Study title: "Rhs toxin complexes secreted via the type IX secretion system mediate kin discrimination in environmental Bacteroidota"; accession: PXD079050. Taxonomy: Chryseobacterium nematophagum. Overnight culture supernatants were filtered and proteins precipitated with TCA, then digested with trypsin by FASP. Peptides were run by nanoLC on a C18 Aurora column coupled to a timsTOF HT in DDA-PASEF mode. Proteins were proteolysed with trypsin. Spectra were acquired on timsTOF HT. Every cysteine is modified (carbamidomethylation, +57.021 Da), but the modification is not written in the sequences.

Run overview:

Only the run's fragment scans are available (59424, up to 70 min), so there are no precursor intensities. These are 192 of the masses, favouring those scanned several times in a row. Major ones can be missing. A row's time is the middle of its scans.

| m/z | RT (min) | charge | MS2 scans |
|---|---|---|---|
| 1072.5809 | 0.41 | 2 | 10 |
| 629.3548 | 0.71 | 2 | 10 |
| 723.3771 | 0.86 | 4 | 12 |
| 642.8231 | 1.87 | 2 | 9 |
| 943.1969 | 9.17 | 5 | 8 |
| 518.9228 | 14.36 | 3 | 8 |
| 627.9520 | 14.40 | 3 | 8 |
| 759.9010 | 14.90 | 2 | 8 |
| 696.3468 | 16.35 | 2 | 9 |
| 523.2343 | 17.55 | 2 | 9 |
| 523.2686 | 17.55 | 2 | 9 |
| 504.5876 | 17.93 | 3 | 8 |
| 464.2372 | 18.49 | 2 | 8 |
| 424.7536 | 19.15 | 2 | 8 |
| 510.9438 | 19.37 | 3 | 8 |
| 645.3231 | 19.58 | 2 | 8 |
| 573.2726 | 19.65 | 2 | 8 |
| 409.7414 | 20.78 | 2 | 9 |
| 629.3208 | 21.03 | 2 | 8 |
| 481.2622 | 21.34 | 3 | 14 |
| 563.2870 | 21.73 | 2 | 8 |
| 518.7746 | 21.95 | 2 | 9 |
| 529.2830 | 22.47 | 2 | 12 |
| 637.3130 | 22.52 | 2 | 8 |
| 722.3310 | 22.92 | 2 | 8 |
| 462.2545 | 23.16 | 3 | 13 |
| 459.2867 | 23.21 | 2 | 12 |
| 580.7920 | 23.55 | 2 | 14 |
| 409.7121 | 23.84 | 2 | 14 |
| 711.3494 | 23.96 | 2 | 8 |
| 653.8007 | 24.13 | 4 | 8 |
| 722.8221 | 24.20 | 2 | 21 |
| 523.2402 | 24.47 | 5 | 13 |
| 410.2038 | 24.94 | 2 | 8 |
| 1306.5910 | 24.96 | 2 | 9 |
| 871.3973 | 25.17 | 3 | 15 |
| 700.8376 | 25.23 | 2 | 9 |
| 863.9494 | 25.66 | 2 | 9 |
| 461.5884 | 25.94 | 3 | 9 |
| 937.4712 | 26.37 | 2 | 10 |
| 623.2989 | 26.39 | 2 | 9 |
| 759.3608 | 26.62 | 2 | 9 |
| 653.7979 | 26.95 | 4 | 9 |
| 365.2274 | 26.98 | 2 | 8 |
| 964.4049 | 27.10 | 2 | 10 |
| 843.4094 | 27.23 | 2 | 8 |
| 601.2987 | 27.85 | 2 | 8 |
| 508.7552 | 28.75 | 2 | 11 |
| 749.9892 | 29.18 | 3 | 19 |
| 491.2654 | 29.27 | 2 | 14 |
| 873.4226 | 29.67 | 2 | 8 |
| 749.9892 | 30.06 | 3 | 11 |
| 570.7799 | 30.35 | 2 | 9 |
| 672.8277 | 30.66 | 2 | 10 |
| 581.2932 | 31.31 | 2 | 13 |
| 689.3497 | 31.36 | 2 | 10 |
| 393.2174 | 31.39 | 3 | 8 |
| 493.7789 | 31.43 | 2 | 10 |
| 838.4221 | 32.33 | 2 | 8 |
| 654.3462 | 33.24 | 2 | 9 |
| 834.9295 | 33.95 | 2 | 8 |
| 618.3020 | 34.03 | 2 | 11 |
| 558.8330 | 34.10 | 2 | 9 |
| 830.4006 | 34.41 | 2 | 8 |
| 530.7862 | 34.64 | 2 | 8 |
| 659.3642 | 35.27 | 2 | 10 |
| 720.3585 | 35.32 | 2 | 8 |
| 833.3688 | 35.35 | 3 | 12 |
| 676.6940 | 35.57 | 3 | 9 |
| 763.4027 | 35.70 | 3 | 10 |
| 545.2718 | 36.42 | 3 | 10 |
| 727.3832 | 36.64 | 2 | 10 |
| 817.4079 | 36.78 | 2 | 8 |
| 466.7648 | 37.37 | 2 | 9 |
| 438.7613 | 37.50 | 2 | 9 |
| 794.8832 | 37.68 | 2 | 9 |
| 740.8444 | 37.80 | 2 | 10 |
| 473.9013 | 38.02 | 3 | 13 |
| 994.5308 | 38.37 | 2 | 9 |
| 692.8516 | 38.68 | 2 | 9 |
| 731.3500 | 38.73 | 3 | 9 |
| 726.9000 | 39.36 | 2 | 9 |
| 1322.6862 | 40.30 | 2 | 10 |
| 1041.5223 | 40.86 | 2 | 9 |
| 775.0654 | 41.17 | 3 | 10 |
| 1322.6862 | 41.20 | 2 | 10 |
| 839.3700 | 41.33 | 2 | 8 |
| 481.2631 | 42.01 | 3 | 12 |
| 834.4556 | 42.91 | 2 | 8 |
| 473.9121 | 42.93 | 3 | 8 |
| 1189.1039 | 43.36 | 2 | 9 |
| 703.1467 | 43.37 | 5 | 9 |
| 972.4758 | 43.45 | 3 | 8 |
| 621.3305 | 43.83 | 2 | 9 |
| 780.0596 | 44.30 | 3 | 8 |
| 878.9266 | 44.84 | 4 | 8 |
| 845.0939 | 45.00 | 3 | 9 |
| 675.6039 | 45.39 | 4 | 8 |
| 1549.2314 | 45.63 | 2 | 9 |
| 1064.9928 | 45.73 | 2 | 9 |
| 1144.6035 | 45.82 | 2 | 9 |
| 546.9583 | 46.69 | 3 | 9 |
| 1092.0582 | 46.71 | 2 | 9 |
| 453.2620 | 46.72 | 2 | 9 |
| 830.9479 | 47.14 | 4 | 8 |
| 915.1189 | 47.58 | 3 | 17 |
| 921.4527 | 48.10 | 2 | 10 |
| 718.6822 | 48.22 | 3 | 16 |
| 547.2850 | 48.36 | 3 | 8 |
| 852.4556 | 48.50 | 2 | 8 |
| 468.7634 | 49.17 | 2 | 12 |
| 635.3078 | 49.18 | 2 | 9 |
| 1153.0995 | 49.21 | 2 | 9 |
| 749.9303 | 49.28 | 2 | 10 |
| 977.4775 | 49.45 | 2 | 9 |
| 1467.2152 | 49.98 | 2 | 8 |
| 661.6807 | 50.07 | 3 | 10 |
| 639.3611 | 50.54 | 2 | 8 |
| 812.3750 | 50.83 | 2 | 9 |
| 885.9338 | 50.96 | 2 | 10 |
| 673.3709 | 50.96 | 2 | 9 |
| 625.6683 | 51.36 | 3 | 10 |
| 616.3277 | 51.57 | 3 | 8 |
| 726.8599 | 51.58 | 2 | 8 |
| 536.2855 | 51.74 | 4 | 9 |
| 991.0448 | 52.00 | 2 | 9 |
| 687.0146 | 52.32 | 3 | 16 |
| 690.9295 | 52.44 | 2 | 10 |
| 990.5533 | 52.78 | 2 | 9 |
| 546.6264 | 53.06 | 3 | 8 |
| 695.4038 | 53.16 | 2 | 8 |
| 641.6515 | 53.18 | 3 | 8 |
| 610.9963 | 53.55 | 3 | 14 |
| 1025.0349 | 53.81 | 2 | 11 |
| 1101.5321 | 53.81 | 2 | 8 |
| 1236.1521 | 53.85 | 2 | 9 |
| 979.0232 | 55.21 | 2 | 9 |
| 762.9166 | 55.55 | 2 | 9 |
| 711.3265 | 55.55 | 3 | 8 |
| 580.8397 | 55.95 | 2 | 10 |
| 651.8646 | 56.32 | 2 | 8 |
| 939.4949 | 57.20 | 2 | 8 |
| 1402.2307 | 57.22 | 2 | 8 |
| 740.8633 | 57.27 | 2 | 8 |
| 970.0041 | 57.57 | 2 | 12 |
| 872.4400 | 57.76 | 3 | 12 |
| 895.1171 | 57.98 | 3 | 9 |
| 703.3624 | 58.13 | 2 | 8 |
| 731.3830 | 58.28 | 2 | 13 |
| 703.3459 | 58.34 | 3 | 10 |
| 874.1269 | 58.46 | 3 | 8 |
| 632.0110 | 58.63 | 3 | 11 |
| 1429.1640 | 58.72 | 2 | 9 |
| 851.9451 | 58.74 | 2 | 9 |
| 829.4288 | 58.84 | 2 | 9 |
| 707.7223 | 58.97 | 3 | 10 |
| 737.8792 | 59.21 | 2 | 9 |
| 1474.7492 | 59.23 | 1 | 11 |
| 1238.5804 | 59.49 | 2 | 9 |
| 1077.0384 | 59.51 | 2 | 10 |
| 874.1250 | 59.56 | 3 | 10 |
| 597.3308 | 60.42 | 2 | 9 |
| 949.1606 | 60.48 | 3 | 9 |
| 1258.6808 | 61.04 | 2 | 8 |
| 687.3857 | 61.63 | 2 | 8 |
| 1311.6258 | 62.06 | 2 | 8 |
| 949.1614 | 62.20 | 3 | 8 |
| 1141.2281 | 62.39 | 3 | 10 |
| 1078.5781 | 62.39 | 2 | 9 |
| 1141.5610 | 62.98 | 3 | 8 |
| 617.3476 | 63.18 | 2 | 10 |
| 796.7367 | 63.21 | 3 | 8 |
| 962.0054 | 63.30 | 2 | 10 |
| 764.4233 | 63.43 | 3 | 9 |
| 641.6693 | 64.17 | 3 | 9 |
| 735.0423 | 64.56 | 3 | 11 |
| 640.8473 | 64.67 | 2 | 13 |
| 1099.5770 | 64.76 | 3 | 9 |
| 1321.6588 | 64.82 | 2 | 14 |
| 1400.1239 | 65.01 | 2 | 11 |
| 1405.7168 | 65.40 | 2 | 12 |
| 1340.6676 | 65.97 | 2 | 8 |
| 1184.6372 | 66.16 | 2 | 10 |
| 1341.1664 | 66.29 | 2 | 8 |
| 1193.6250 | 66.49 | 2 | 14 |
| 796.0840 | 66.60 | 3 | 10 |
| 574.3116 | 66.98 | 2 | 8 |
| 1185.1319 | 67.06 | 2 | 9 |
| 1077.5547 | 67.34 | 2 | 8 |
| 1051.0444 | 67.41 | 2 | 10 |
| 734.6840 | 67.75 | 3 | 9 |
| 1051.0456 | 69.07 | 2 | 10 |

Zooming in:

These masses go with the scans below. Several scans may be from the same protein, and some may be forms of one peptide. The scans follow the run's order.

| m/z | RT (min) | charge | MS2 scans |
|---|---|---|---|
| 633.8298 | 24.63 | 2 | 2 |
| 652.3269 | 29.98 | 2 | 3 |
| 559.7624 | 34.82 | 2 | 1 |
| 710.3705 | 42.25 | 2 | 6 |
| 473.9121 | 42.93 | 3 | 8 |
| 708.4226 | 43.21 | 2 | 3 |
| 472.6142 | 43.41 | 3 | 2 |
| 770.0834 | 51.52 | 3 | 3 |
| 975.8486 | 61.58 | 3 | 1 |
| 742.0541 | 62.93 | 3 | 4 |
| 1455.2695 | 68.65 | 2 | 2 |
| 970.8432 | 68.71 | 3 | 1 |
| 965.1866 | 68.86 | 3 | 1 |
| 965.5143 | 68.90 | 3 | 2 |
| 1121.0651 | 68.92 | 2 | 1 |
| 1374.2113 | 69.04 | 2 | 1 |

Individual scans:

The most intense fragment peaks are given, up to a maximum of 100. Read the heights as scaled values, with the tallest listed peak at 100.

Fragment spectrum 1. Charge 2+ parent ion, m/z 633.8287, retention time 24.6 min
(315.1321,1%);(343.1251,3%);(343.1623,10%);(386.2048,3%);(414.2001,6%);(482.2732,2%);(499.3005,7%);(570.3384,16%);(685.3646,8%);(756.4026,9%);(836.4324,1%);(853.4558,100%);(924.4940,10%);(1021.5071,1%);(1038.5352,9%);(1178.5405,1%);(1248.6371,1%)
Top candidate: VENAPADAPNIR 99%
Protein: DUF4377 domain-containing protein (D1632_13640, A0A3M7LC77)
Peak annotations:
y(4): 499.30
y(5): 570.34
y(6): 685.36
y(7): 756.40
y(8): 853.46
y(9): 924.49
y(10): 1038.54
b(3): 343.16
b(4): 414.20
y(4)-NH3: 482.27
y(8)-NH3: 836.43
y(10)-NH3: 1021.51
a(4): 386.20
internal ENA: 315.13

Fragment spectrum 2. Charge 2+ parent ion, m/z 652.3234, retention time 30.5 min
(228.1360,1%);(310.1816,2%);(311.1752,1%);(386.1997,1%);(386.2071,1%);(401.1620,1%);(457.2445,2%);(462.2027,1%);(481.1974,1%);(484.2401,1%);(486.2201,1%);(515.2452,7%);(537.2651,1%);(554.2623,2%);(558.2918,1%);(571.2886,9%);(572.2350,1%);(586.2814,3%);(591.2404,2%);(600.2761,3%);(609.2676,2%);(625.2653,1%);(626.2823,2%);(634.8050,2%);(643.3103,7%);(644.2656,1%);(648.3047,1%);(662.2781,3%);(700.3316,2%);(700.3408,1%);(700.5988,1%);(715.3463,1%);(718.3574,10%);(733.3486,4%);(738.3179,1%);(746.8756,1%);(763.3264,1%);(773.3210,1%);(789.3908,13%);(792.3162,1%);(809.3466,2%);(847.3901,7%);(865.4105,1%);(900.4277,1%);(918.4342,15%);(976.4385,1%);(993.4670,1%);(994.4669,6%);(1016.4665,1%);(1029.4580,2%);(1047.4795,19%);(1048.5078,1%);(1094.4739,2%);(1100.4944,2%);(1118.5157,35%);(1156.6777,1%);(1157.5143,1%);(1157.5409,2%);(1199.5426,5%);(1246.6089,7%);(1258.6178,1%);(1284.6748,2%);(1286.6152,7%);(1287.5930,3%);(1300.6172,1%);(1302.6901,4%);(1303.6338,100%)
Top candidate: GKAEEAFNFYK 99%
Protein: VOC family protein (D1632_12815, A0A3M7L8F0)
Peak annotations:
y(2): 310.18
y(3): 457.24
y(4): 571.29
y(5): 718.36
y(6): 789.39
y(7): 918.43
y(8): 1047.48
y(9): 1118.52
y(10): 1246.61
b(4): 386.21
b(5): 515.25
b(6): 586.28
b(7): 733.35
b(8): 847.39
b(9): 994.47
b(10): 1157.51
y(4)-NH3: 554.26
y(7)-H2O: 900.43
y(8)-H2O: 1029.46
y(9)-H2O: 1100.49
b(7)-H2O: 715.35
b(9)-H2O: 976.44
a(6): 558.29
precursor-H2O²⁺: 643.31
precursor: 1303.63

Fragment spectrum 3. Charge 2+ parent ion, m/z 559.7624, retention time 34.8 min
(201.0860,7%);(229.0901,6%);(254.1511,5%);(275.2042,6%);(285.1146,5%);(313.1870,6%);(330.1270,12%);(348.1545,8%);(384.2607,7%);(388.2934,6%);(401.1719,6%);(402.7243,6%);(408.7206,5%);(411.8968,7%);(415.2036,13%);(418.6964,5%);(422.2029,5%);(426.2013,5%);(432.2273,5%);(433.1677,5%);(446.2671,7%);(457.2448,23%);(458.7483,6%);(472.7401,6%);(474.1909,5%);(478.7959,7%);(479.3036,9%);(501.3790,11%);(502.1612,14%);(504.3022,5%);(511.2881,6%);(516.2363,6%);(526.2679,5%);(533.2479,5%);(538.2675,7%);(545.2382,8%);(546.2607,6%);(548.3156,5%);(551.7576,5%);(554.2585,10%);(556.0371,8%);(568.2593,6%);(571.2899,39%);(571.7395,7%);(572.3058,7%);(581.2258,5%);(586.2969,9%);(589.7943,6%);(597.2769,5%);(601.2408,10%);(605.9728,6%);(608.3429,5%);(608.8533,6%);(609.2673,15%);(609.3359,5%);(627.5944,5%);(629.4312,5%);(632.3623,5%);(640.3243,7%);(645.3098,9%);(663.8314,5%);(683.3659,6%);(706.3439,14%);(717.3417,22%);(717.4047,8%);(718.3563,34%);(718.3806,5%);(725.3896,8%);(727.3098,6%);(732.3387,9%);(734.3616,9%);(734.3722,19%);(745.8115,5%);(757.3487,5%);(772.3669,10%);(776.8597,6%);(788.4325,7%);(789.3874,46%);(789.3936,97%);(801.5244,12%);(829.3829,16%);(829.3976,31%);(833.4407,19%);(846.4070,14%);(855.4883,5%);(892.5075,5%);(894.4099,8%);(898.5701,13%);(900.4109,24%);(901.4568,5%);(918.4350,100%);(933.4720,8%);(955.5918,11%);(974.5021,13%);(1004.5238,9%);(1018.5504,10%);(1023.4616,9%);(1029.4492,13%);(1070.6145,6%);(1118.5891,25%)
Relative to scan 2, this peptide measures about 185.12 Da lighter. Shared peaks include that scan's y(3), y(4), y(5), y(6) and y(7). Moved by the same mass: scan 2's b(4) to 201.09 (b(2) here), b(5) to 330.13 (b(3) here).
Top candidate: AEEAFNFYK 99%
Protein: VOC family protein (D1632_12815, A0A3M7L8F0)
Peak annotations:
y(3): 457.24
y(4): 571.29
y(5): 718.36
y(6): 789.39
y(7): 918.44
b(2): 201.09
b(3): 330.13
b(4): 401.17
y(4)-NH3: 554.26
y(6)-NH3: 772.37
y(7)-H2O: 900.41
internal EAF: 348.15
Looks chimeric with: ENSIYDGPATQLIKK [z=3] - y(3) 388.29, y(4) 501.38, y(5) 629.43, y(7) 801.52, y(8) 898.57, y(9) 955.59, y(10) 1070.61

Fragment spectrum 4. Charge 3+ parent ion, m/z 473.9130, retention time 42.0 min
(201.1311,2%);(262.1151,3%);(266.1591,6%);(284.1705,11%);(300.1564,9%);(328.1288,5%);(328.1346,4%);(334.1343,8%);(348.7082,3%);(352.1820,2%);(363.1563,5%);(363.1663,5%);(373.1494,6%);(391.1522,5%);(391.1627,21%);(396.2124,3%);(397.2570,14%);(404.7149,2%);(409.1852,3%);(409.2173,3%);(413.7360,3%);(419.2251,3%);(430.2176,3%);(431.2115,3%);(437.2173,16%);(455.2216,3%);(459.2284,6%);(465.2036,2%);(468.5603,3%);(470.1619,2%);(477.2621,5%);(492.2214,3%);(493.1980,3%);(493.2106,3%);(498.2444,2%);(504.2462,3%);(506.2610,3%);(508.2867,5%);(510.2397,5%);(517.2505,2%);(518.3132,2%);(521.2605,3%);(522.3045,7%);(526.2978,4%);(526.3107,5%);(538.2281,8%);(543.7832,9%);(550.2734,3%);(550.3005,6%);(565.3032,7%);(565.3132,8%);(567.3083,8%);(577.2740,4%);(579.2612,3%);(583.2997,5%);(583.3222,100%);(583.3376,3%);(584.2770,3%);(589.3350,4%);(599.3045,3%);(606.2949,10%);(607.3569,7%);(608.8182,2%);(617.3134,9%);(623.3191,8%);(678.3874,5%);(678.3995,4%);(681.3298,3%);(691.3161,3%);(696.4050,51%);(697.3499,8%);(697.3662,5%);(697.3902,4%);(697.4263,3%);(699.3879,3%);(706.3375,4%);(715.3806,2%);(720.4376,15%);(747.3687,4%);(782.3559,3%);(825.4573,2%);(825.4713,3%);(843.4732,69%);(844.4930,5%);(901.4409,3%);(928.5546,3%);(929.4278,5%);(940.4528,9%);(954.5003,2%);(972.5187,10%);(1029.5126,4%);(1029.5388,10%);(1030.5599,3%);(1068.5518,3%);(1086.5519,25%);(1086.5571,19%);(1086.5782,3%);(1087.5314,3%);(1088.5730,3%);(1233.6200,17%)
Top candidate: SVFGGEFLGEIHK 99%
Protein: VOC family protein (D1632_12815, A0A3M7L8F0)
Peak annotations:
y(2): 284.17
y(3): 397.26
y(4): 526.30
y(5): 583.32
y(6): 696.41
y(6)²⁺: 348.71
y(7): 843.47
y(8): 972.52
y(9): 1029.54
y(10): 1086.56
y(10)²⁺: 543.78
y(11): 1233.62
y(11)²⁺: 617.31
y(2)-H2O: 266.16
y(4)-H2O: 508.29
y(5)-H2O: 565.31
y(6)-H2O: 678.39
y(7)-H2O: 825.46
y(8)-H2O: 954.50
y(9)-H2O²⁺: 506.26
y(10)-H2O: 1068.55
internal LGE: 300.16
internal FGGE: 391.16
internal GEIH: 437.22

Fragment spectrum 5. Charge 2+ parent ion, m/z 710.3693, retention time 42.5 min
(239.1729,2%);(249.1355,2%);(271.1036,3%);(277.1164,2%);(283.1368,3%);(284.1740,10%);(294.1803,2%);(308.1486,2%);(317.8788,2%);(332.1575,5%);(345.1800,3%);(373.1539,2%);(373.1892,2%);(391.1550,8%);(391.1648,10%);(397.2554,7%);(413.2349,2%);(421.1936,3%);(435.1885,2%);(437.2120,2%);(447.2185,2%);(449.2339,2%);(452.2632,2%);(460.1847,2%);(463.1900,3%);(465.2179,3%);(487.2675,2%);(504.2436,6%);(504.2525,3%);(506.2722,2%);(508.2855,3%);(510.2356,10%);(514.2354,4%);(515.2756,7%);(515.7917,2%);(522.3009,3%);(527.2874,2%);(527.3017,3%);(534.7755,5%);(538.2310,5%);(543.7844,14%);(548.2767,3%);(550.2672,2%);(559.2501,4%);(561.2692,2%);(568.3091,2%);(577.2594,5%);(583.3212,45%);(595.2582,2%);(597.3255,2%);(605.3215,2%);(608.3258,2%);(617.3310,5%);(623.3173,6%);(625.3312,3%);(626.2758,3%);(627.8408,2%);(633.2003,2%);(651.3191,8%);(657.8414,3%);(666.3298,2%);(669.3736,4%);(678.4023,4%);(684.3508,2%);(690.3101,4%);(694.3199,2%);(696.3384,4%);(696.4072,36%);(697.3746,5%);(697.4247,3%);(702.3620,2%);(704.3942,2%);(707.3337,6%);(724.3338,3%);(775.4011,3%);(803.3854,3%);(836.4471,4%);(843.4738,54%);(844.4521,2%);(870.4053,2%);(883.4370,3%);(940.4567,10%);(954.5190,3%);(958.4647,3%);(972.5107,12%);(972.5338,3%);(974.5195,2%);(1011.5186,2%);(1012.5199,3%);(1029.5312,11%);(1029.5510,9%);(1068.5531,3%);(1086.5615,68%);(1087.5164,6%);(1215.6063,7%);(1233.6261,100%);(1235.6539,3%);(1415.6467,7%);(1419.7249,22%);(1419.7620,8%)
Same neutral mass as scan 4, at another charge and at about the same time. Recurring here: that scan's y(5), y(6), y(7), y(8), y(9), y(10), y(10)²⁺ and y(11).
Top candidate: SVFGGEFLGEIHK 99%
Protein: VOC family protein (D1632_12815, A0A3M7L8F0)
Peak annotations:
y(2): 284.17
y(3): 397.26
y(5): 583.32
y(6): 696.41
y(7): 843.47
y(8): 972.51
y(9): 1029.53
y(9)²⁺: 515.28
y(10): 1086.56
y(10)²⁺: 543.78
y(11): 1233.63
b(6): 577.26
b(7): 724.33
y(4)-H2O: 508.29
y(6)-H2O: 678.40
y(7)-H2O²⁺: 413.23
y(8)-H2O: 954.52
y(9)-H2O: 1011.52
y(9)-NH3: 1012.52
y(9)-H2O²⁺: 506.27
y(10)-H2O: 1068.55
y(10)-H2O²⁺: 534.78
y(11)-H2O: 1215.61
y(12)-H2O²⁺: 657.84
b(4)-H2O: 373.19
b(6)-H2O: 559.25
a(7): 696.34
precursor: 1419.72
internal EF: 277.12
internal FGGE: 391.16
internal GEIH: 437.21

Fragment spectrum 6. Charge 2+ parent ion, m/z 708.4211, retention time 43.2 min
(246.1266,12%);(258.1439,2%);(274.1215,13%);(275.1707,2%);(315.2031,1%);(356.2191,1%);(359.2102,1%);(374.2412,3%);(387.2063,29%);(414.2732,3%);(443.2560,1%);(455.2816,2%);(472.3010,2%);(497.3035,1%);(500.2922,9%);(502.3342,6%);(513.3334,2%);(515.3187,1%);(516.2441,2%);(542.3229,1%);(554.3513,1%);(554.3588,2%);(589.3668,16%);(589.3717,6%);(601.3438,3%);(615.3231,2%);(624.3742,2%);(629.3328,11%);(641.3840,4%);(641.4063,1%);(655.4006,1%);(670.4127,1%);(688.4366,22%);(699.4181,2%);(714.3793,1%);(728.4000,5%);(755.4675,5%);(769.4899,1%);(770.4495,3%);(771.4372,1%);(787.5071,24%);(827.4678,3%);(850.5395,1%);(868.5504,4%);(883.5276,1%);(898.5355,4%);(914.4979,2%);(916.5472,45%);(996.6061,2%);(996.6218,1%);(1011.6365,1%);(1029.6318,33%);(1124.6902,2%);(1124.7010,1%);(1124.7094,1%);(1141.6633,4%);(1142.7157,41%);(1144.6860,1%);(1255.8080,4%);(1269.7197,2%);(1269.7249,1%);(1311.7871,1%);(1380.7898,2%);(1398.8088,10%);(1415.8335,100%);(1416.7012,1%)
Top candidate: CILLEVVSKVQK 99%
Protein: DUF4377 domain-containing protein (D1632_13640, A0A3M7LC77)
Peak annotations:
y(2): 275.17
y(3): 374.24
y(4): 502.33
y(5): 589.37
y(6): 688.44
y(7): 787.51
y(8): 916.55
y(9): 1029.63
y(9)²⁺: 515.32
y(10): 1142.72
y(11): 1255.81
b(2): 274.12
b(3): 387.21
b(4): 500.29
b(5): 629.33
b(6): 728.40
b(7): 827.47
b(8): 914.50
b(10): 1141.66
b(11): 1269.72
y(2)-NH3: 258.14
y(7)-H2O: 769.49
y(8)-H2O: 898.54
y(10)-H2O: 1124.70
a(2): 246.13
a(3): 359.21
precursor-H2O²⁺: 699.42
precursor: 1415.83
internal VSK: 315.20
internal LLE: 356.22
internal VVSK: 414.27

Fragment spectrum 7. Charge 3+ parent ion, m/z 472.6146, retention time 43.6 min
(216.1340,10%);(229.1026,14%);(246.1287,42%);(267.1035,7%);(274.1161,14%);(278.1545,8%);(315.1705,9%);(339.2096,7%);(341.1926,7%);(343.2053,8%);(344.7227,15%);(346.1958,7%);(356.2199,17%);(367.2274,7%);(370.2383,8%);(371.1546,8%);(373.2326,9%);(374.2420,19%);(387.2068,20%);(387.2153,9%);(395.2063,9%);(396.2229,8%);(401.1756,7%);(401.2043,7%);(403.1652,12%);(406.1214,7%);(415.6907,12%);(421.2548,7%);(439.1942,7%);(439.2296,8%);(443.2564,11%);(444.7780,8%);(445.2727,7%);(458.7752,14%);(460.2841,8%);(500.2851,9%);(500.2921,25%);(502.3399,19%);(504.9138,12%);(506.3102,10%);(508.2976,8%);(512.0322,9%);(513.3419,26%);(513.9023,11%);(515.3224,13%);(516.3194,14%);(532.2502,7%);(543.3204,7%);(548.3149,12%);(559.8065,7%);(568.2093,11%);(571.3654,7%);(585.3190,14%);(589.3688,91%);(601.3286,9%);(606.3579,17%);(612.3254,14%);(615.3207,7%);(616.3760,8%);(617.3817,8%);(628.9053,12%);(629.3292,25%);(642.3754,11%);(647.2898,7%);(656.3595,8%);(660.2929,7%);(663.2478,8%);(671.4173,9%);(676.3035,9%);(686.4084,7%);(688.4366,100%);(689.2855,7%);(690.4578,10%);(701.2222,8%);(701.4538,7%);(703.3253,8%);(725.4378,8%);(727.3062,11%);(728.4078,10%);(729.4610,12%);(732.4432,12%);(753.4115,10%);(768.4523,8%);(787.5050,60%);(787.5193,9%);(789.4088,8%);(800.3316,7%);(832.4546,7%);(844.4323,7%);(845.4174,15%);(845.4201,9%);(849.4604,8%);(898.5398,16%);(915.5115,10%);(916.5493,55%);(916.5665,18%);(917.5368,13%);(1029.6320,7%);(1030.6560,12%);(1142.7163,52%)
Same neutral mass as scan 6, at another charge and at about the same time. The peaks in common include that scan's y(4), y(5), y(6), y(7), y(8), y(9), y(9)²⁺ and y(10).
Top candidate: CILLEVVSKVQK 99%
Protein: DUF4377 domain-containing protein (D1632_13640, A0A3M7LC77)
Peak annotations:
y(3): 374.24
y(4): 502.34
y(5): 589.37
y(6): 688.44
y(6)²⁺: 344.72
y(7): 787.51
y(8): 916.55
y(8)²⁺: 458.78
y(9): 1029.63
y(9)²⁺: 515.32
y(10): 1142.72
b(3): 387.21
b(4): 500.29
b(5): 629.33
b(6): 728.41
y(6)-NH3: 671.42
y(8)-H2O: 898.54
y(9)-H2O²⁺: 506.31
a(2): 246.13
internal SK: 216.13
internal LLE: 356.22

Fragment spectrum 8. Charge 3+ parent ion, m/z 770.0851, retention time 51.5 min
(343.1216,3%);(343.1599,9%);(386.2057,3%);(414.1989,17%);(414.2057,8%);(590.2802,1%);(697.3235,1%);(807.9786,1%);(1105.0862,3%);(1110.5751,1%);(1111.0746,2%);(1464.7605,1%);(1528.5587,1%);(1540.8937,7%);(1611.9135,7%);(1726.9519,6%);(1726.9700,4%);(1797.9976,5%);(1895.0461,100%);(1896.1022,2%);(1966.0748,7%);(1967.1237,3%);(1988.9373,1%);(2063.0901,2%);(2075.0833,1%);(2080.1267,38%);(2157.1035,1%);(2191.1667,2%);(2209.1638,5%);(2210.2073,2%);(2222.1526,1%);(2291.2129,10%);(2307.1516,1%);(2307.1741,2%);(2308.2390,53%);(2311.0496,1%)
Compared with scan 1, this peptide measures about 1041.59 Da heavier. The peaks in common include scan 1's b(3) and b(4). Shifted by that mass: scan 1's y(4) to 1540.89 (y(13) here), y(5) to 1611.91 (y(14) here), y(6) to 1726.95 (y(15) here), y(7) to 1798.00 (y(16) here), y(8) to 1895.05 (y(17) here).
Top candidate: VENAPADAPNIRCILLEVVSK 90%
Protein: DUF4377 domain-containing protein (D1632_13640, A0A3M7LC77)
Peak annotations:
y(13): 1540.89
y(14): 1611.91
y(15): 1726.95
y(16): 1798.00
y(17): 1895.05
y(18): 1966.07
y(19): 2080.13
y(20): 2209.16
y(20)²⁺: 1105.09
b(3): 343.16
b(4): 414.20
b(7): 697.32
b(19): 2075.08
y(19)-NH3: 2063.09
y(20)-H2O: 2191.17
a(4): 386.21
precursor: 2308.24

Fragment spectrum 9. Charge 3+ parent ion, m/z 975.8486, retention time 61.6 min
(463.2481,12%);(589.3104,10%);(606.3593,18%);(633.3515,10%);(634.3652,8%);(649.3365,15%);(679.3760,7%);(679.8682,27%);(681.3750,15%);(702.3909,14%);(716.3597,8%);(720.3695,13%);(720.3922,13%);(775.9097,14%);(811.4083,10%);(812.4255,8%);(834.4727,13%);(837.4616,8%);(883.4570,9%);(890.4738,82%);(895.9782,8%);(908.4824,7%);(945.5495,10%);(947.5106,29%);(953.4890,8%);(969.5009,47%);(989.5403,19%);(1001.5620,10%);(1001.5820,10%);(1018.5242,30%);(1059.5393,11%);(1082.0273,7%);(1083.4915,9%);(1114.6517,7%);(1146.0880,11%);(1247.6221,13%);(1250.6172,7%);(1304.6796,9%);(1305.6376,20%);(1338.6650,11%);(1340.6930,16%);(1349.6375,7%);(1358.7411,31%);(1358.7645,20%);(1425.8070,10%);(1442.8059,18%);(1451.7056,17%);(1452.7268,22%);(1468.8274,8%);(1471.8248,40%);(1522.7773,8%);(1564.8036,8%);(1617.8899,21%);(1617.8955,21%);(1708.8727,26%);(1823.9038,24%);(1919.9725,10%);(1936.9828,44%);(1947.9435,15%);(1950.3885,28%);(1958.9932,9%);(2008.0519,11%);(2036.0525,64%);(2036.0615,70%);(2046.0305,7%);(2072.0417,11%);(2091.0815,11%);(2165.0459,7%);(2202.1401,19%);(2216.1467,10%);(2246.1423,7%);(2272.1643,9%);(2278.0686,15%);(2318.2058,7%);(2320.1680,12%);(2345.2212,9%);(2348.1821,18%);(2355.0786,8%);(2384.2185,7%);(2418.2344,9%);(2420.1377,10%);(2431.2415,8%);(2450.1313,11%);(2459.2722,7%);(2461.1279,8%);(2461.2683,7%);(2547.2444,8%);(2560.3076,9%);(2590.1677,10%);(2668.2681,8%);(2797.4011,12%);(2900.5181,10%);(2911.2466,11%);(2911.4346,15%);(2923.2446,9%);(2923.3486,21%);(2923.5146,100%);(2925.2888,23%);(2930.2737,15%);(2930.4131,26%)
Top candidate: VM[Oxidation]HIALPIGNDLLM[Oxidation]ASDIVPSFGQNLK 90%
Protein: VOC family protein (D1632_12815, A0A3M7L8F0)
Peak annotations:
y(8): 890.47
y(9): 989.54
y(12): 1304.68
b(6): 681.38
b(11)²⁺: 589.31
b(13)²⁺: 702.39
b(14)²⁺: 775.91
b(16): 1708.87
b(17): 1823.90
b(18): 1936.98
b(19): 2036.05
b(19)²⁺: 1018.52
b(18)-NH3: 1919.97
b(21)-H2O: 2202.14
a(19): 2008.05

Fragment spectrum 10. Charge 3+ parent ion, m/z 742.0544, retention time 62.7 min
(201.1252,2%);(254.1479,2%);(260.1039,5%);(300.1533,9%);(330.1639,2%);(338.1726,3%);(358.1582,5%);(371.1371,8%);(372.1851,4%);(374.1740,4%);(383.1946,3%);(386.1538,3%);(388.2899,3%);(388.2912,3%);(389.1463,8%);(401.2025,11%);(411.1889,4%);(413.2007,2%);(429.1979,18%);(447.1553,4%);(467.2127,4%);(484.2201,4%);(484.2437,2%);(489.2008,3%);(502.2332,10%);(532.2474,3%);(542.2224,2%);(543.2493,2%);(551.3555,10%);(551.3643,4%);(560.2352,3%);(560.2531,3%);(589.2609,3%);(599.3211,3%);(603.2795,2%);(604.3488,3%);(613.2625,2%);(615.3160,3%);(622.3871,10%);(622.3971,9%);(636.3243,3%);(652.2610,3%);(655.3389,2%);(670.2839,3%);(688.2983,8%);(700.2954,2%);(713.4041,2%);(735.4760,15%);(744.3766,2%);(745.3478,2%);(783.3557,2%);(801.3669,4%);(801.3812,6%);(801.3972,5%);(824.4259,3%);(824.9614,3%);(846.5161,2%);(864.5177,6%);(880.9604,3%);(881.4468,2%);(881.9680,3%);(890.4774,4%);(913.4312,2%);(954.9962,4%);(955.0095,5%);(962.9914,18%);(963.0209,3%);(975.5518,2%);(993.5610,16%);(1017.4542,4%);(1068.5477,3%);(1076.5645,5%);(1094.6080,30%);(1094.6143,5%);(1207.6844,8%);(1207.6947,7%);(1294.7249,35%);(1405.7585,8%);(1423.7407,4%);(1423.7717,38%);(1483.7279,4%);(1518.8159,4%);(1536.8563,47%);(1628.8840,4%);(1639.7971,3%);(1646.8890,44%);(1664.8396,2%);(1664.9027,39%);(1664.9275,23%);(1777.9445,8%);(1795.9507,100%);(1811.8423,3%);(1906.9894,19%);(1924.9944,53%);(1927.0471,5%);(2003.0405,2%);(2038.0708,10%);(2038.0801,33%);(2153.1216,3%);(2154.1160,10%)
Top candidate: ADLEMQIESLTEELAYLKK 99%
Protein: Keratin, type I cytoskeletal 10 (KRT10, P13645, Homo sapiens) (or a close relative), a common contaminant
Peak annotations:
y(3): 388.29
y(4): 551.36
y(5): 622.40
y(6): 735.48
y(7): 864.52
y(8): 993.56
y(9): 1094.61
y(10): 1207.69
y(10)²⁺: 604.35
y(11): 1294.72
y(12): 1423.77
y(13): 1536.86
y(14): 1664.90
y(15): 1795.95
y(16): 1924.99
y(16)²⁺: 962.99
y(17): 2038.08
y(18): 2153.12
b(3): 300.15
b(4): 429.20
b(5): 560.24
b(6): 688.30
b(7): 801.38
b(9): 1017.45
y(7)-H2O: 846.52
y(8)-H2O: 975.55
y(12)-H2O: 1405.76
y(14)-H2O: 1646.89
y(15)-H2O: 1777.94
y(16)-H2O: 1906.99
y(18)-NH3²⁺: 1068.55
b(4)-H2O: 411.19
b(5)-H2O: 542.22
b(6)-H2O: 670.28
a(4): 401.20
a(5): 532.25
internal SL: 201.13
internal MQ: 260.10
internal IES: 330.16
internal DLE: 358.16
internal EMQ-H2O: 371.14
internal LEM: 374.17
internal EMQ: 389.15
internal DLEM: 489.20
internal LEMQ: 502.23

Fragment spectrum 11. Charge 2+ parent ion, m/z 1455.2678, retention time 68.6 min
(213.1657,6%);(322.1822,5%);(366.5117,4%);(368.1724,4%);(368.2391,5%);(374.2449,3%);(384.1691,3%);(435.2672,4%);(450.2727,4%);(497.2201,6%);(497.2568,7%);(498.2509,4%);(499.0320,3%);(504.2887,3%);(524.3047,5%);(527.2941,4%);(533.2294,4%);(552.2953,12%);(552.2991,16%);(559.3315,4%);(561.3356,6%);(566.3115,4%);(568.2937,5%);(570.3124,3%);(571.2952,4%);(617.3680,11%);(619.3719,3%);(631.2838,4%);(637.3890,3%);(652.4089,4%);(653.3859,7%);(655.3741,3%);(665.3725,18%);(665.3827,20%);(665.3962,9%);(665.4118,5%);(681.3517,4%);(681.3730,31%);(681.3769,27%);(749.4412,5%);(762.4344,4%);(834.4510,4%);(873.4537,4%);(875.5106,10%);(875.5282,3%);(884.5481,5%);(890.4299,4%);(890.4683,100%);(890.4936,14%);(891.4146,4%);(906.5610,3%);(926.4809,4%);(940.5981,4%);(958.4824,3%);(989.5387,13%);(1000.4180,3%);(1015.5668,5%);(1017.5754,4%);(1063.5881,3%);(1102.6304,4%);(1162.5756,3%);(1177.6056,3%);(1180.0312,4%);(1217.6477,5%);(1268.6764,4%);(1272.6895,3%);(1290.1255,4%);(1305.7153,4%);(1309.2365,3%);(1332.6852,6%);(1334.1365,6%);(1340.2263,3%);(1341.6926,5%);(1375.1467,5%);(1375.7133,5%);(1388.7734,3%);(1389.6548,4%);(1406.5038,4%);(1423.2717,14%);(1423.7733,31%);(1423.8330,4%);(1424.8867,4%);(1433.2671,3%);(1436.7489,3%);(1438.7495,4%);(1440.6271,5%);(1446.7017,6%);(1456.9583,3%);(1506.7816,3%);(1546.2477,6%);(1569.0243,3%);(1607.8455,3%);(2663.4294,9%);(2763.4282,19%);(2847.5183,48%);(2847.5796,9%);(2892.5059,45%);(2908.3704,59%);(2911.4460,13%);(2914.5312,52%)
Relative to scan 9, the neutral mass is about 16.00 Da lighter. Shared peaks include that scan's b(6), y(8) and y(9).
Top candidate: VM[Oxidation]HIALPIGNDLLMASDIVPSFGQNLK 98%
Protein: VOC family protein (D1632_12815, A0A3M7L8F0)
Peak annotations:
y(3): 374.24
y(8): 890.47
y(9): 989.54
y(10): 1102.63
y(11): 1217.65
y(13): 1375.71
y(14): 1506.78
y(25): 2663.43
b(3): 384.17
b(4): 497.26
b(5): 568.29
b(6): 681.38
b(11): 1177.61
b(26): 2763.43
y(8)-NH3: 873.45
b(12)-H2O: 1272.69
a(6): 653.39
precursor-CH4SO²⁺: 1423.27
internal PSFGQN: 631.28
precursor-CH4SO²⁺ 13C: 1423.77

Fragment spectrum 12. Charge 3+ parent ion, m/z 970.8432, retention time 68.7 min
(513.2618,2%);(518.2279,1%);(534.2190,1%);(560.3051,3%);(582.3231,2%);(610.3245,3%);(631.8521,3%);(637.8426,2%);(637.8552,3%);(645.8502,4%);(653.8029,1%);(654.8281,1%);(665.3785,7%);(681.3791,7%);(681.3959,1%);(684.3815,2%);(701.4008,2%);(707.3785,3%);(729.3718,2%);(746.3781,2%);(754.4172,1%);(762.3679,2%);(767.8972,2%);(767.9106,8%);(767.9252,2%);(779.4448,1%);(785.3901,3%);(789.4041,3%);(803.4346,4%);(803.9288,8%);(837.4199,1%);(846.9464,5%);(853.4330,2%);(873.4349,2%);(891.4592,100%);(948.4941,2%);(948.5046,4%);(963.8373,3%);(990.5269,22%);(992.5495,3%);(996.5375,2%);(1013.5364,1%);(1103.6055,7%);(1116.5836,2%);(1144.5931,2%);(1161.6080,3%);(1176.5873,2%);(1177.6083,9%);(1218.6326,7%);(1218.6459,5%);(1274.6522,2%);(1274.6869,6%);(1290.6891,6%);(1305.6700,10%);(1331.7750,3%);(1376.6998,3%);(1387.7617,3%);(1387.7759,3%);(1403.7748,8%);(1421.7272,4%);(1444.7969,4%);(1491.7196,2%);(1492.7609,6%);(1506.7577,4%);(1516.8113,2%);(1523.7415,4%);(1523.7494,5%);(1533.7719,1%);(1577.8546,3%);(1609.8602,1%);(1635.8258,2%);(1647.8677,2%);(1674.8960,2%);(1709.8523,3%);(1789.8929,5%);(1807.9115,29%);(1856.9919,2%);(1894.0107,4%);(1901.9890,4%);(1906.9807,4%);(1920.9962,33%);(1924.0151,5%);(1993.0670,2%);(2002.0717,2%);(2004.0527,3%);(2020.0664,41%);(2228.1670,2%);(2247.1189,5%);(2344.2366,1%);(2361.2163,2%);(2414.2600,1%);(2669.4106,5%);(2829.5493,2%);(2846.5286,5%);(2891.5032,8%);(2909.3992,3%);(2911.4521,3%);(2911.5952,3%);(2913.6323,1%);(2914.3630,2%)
Top candidate: VMHIALPIGNDLLM[Oxidation]ASDIVPSFGQ[Deamidated]NLK 45% or VMHIALPIGNDLLM[Oxidation]ASDIVPSFGQN[Deamidated]LK 40% or something unlisted 15%
The doubt is over which residue is modified.
Protein: VOC family protein (D1632_12815, A0A3M7L8F0)
Peak annotations for the first candidate:
y(5): 560.31
y(6): 707.38
y(8): 891.46
y(9): 990.53
y(10): 1103.61
y(11): 1218.63
y(12): 1305.67
y(13): 1376.70
y(14): 1523.74
y(14)²⁺: 762.37
b(6): 665.38
b(11): 1161.61
b(12): 1274.69
b(12)²⁺: 637.86
b(13): 1387.78
b(14)²⁺: 767.91
b(15)²⁺: 803.43
b(16)²⁺: 846.95
b(17): 1807.91
b(18): 1921.00
b(19): 2020.07
b(11)-NH3: 1144.59
b(14)-H2O: 1516.81
b(17)-H2O: 1789.89
b(18)-CH4SO: 1856.99
b(19)-H2O: 2002.07
b(23)-CH4SO: 2344.24
internal PSFGQ[Deamidated]: 518.23
internal PIGNDL: 610.32

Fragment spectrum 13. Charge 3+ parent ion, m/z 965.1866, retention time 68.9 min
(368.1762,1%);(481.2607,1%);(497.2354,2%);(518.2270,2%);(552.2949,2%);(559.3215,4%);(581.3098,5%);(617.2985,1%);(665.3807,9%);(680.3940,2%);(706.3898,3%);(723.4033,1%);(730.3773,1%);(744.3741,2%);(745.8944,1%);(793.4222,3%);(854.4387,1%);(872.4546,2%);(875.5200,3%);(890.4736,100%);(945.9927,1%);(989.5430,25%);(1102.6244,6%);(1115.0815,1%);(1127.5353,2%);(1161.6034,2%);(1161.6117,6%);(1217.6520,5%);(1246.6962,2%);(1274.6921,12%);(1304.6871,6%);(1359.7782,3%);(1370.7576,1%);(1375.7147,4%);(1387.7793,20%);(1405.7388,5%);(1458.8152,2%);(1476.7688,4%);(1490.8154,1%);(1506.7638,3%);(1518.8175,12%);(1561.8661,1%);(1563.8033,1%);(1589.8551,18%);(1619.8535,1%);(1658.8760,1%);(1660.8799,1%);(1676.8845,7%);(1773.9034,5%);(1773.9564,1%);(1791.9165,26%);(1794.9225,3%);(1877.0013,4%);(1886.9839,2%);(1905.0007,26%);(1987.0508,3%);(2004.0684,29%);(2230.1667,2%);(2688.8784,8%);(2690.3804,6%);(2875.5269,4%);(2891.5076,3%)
Relative to scan 11, this peptide measures about 15.98 Da lighter. The peaks in common include that scan's y(8), y(9), y(10), y(11), y(13) and y(14). Moved by the same mass: scan 11's b(3) to 368.18, b(6) to 665.38, b(11) to 1161.61.
Top candidate: VMHIALPIGNDLLMASDIVPSFGQNLK 99%
Protein: VOC family protein (D1632_12815, A0A3M7L8F0)
Peak annotations:
y(5): 559.32
y(6): 706.39
y(7): 793.42
y(8): 890.47
y(9): 989.54
y(10): 1102.62
y(11): 1217.65
y(12): 1304.69
y(13): 1375.71
y(14): 1506.76
y(15): 1619.85
y(21)²⁺: 1115.08
b(3): 368.18
b(4): 481.26
b(5): 552.29
b(6): 665.38
b(8): 875.52
b(11): 1161.61
b(11)²⁺: 581.31
b(12): 1274.69
b(13): 1387.78
b(14): 1518.82
b(15): 1589.86
b(16): 1676.88
b(17): 1791.92
b(18): 1905.00
b(19): 2004.07
b(13)-NH3: 1370.76
b(16)-H2O: 1658.88
b(17)-H2O: 1773.90
b(18)-H2O: 1886.98
b(19)-NH3: 1987.05
a(12): 1246.70
a(13): 1359.78
a(14): 1490.82
a(15): 1561.87
a(18): 1877.00
internal PIGND: 497.24

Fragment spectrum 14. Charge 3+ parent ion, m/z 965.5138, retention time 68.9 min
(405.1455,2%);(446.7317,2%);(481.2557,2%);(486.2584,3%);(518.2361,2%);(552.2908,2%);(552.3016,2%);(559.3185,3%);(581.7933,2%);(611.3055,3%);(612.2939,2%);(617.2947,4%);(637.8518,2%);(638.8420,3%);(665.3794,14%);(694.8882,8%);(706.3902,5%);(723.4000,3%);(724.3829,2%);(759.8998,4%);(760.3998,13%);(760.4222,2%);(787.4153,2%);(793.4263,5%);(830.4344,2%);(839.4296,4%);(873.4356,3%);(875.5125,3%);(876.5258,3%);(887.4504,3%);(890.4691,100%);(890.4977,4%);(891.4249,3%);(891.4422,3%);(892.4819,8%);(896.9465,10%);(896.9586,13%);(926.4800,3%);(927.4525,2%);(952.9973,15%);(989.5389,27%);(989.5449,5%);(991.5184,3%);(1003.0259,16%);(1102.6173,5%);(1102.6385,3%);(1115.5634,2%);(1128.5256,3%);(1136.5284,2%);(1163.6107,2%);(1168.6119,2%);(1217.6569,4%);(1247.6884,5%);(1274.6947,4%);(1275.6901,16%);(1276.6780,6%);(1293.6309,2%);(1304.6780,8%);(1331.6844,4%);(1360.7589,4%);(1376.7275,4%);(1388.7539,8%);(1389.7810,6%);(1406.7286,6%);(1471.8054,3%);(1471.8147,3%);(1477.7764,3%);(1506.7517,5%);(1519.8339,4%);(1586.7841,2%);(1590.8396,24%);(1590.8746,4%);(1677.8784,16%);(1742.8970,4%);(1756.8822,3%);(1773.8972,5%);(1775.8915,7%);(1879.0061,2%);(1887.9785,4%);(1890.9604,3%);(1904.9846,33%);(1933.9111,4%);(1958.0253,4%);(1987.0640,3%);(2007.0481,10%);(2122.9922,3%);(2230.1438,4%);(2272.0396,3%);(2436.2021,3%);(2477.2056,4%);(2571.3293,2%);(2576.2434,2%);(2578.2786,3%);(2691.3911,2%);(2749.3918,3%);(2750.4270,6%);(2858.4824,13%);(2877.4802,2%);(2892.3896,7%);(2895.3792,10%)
Relative to scan 13, this peptide measures about 0.98 Da heavier. Recurring here: scan 13's y(6), y(7), y(8), y(9), y(10), y(11), y(12) and y(14). Shifted by that mass, divided by the ion's charge: that scan's b(11)²⁺ to 581.79, b(12) to 1275.69, b(13) to 1388.75, b(15) to 1590.84, b(16) to 1677.88.
Top candidate: VMHIALPIGN[Deamidated]DLLMASDIVPSFGQNLK 85% or something unlisted 15%
Protein: VOC family protein (D1632_12815, A0A3M7L8F0)
Peak annotations:
y(5): 559.32
y(6): 706.39
y(7): 793.43
y(8): 890.47
y(9): 989.54
y(10): 1102.62
y(11): 1217.66
y(12): 1304.68
y(14): 1506.75
y(21): 2230.14
y(21)²⁺: 1115.56
b(4): 481.26
b(5): 552.30
b(6): 665.38
b(8): 875.51
b(11)²⁺: 581.79
b(12): 1275.69
b(13): 1388.75
b(13)²⁺: 694.89
b(14)²⁺: 760.40
b(15): 1590.84
b(16): 1677.88
b(16)²⁺: 839.43
b(17)²⁺: 896.95
b(19)²⁺: 1003.03
b(22)²⁺: 1168.61
y(8)-NH3: 873.44
y(22)-NH3²⁺: 1163.61
b(15)-NH3²⁺: 787.42
b(16)-H2O²⁺: 830.43
b(17)-NH3: 1775.89
b(18)-H2O: 1887.98
b(19)-H2O: 1987.06
a(13): 1360.76
internal MASD: 405.15
internal PIGN[Deamidated]DL: 611.31

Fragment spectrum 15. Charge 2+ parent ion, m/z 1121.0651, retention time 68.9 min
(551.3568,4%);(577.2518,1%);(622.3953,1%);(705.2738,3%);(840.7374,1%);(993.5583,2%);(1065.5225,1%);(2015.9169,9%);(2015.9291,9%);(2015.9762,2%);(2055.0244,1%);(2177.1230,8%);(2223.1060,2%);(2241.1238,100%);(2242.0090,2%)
Relative to scan 10, this peptide measures about 16.97 Da heavier. The peaks in common include that scan's y(4), y(5) and y(8). Shifted by that mass: that scan's b(6) to 705.27, y(17) to 2055.02.
Top candidate: ADLEM[Oxidation]Q[Deamidated]IESLTEELAYLKK 85% or something unlisted 15%
Protein: Keratin, type I cytoskeletal 10 (KRT10, P13645, Homo sapiens) (or a close relative), a common contaminant
Peak annotations:
y(4): 551.36
y(5): 622.40
y(8): 993.56
y(17): 2055.02
b(6): 705.27
precursor: 2241.12

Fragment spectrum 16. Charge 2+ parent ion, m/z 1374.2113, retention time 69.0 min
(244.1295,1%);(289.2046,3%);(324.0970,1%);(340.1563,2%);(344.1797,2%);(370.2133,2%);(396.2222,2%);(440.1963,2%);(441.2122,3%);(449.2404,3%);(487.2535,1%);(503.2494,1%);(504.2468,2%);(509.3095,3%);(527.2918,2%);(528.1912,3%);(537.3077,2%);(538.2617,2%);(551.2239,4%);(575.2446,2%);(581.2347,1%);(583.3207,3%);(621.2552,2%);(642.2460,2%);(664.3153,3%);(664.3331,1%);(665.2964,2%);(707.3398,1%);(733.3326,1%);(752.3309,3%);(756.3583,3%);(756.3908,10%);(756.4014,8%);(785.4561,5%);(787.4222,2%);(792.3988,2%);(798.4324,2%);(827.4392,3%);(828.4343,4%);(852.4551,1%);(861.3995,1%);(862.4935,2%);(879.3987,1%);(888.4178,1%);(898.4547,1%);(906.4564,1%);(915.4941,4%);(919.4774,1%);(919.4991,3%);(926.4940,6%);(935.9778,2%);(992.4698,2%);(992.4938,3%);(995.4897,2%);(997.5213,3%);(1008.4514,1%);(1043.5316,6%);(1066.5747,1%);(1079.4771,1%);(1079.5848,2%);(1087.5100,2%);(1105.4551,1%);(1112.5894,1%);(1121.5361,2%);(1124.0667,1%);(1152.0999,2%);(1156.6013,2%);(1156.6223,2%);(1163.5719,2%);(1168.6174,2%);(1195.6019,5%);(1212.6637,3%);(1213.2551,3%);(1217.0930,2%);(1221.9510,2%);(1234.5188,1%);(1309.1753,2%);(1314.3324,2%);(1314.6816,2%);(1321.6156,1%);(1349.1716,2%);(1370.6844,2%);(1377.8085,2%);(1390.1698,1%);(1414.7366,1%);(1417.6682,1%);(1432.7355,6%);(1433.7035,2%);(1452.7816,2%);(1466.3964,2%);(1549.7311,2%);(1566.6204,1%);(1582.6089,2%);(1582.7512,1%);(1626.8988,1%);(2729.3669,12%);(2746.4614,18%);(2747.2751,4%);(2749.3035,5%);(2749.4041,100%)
Top candidate: YCVQLSQIQ[Deamidated]AQISALEEQLQQIR 70% or YCVQLSQIQAQISALEEQLQQIR with an M+1 precursor 15% or something unlisted 15%
The 1 Da shift has two readings: isotope or deamidation.
Protein: Keratin, type I cytoskeletal 10 (KRT10, P13645, Homo sapiens) (or a close relative), a common contaminant
Peak annotations for the first candidate:
y(6): 785.46
y(8): 1043.53
y(9): 1156.62
y(11): 1314.68
y(14): 1626.90
y(21)²⁺: 1212.66
b(2): 324.10
b(4): 551.22
b(5): 664.32
b(7): 879.40
b(8): 992.49
b(9): 1121.54
b(12): 1433.70
y(4)-NH3: 527.29
y(16)-NH3²⁺: 926.49
b(6)-H2O: 733.33
b(7)-H2O: 861.40

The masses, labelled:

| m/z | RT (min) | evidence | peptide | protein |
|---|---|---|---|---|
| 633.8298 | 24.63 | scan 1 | VENAPADAPNIR | DUF4377 domain-containing protein (A0A3M7LC77) |
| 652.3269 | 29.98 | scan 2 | GKAEEAFNFYK | VOC family protein (A0A3M7L8F0) |
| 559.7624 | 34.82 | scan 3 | AEEAFNFYK | VOC family protein (A0A3M7L8F0) |
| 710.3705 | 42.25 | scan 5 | SVFGGEFLGEIHK | VOC family protein (A0A3M7L8F0) |
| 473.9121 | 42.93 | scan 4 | SVFGGEFLGEIHK | VOC family protein (A0A3M7L8F0) |
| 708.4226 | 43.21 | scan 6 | CILLEVVSKVQK | DUF4377 domain-containing protein (A0A3M7LC77) |
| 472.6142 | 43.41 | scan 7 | CILLEVVSKVQK | DUF4377 domain-containing protein (A0A3M7LC77) |
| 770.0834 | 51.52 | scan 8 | VENAPADAPNIRCILLEVVSK | DUF4377 domain-containing protein (A0A3M7LC77) |
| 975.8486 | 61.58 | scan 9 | VM[Oxidation]HIALPIGNDLLM[Oxidation]ASDIVPSFGQNLK | VOC family protein (A0A3M7L8F0) |
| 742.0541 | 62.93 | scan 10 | ADLEMQIESLTEELAYLKK | KRT10 of Homo sapiens (or a close relative), a contaminant |
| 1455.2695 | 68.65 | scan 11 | VM[Oxidation]HIALPIGNDLLMASDIVPSFGQNLK | VOC family protein (A0A3M7L8F0) |
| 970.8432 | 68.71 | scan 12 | VMHIALPIGNDLLM[Oxidation]ASDIVPSFGQ[Deamidated]NLK (site uncertain) | VOC family protein (A0A3M7L8F0) |
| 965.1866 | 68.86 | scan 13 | VMHIALPIGNDLLMASDIVPSFGQNLK | VOC family protein (A0A3M7L8F0) |
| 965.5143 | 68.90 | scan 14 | VMHIALPIGN[Deamidated]DLLMASDIVPSFGQNLK | VOC family protein (A0A3M7L8F0) |
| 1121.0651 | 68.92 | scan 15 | ADLEM[Oxidation]Q[Deamidated]IESLTEELAYLKK | KRT10 of Homo sapiens (or a close relative), a contaminant |
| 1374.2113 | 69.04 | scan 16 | YCVQLSQIQ[Deamidated]AQISALEEQLQQIR (uncertain) | KRT10 of Homo sapiens (or a close relative), a contaminant |

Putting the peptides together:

- Scans 1, 6, 7 and 8: 3 peptides of DUF4377 domain-containing protein (D1632_13640, A0A3M7LC77). These scans cover residues 48-71 of its 71 residues.
- Scans 2, 3, 4, 5, 9, 11, 12, 13 and 14: 4 peptides of VOC family protein (D1632_12815, A0A3M7L8F0). These scans cover residues 12-35 and 53-79 of its 143 residues.
- Scans 10, 15 and 16: 2 peptides of Keratin, type I cytoskeletal 10 (KRT10, P13645, Homo sapiens), a common contaminant. These scans cover residues 267-285 and 400-422 of its 584 residues.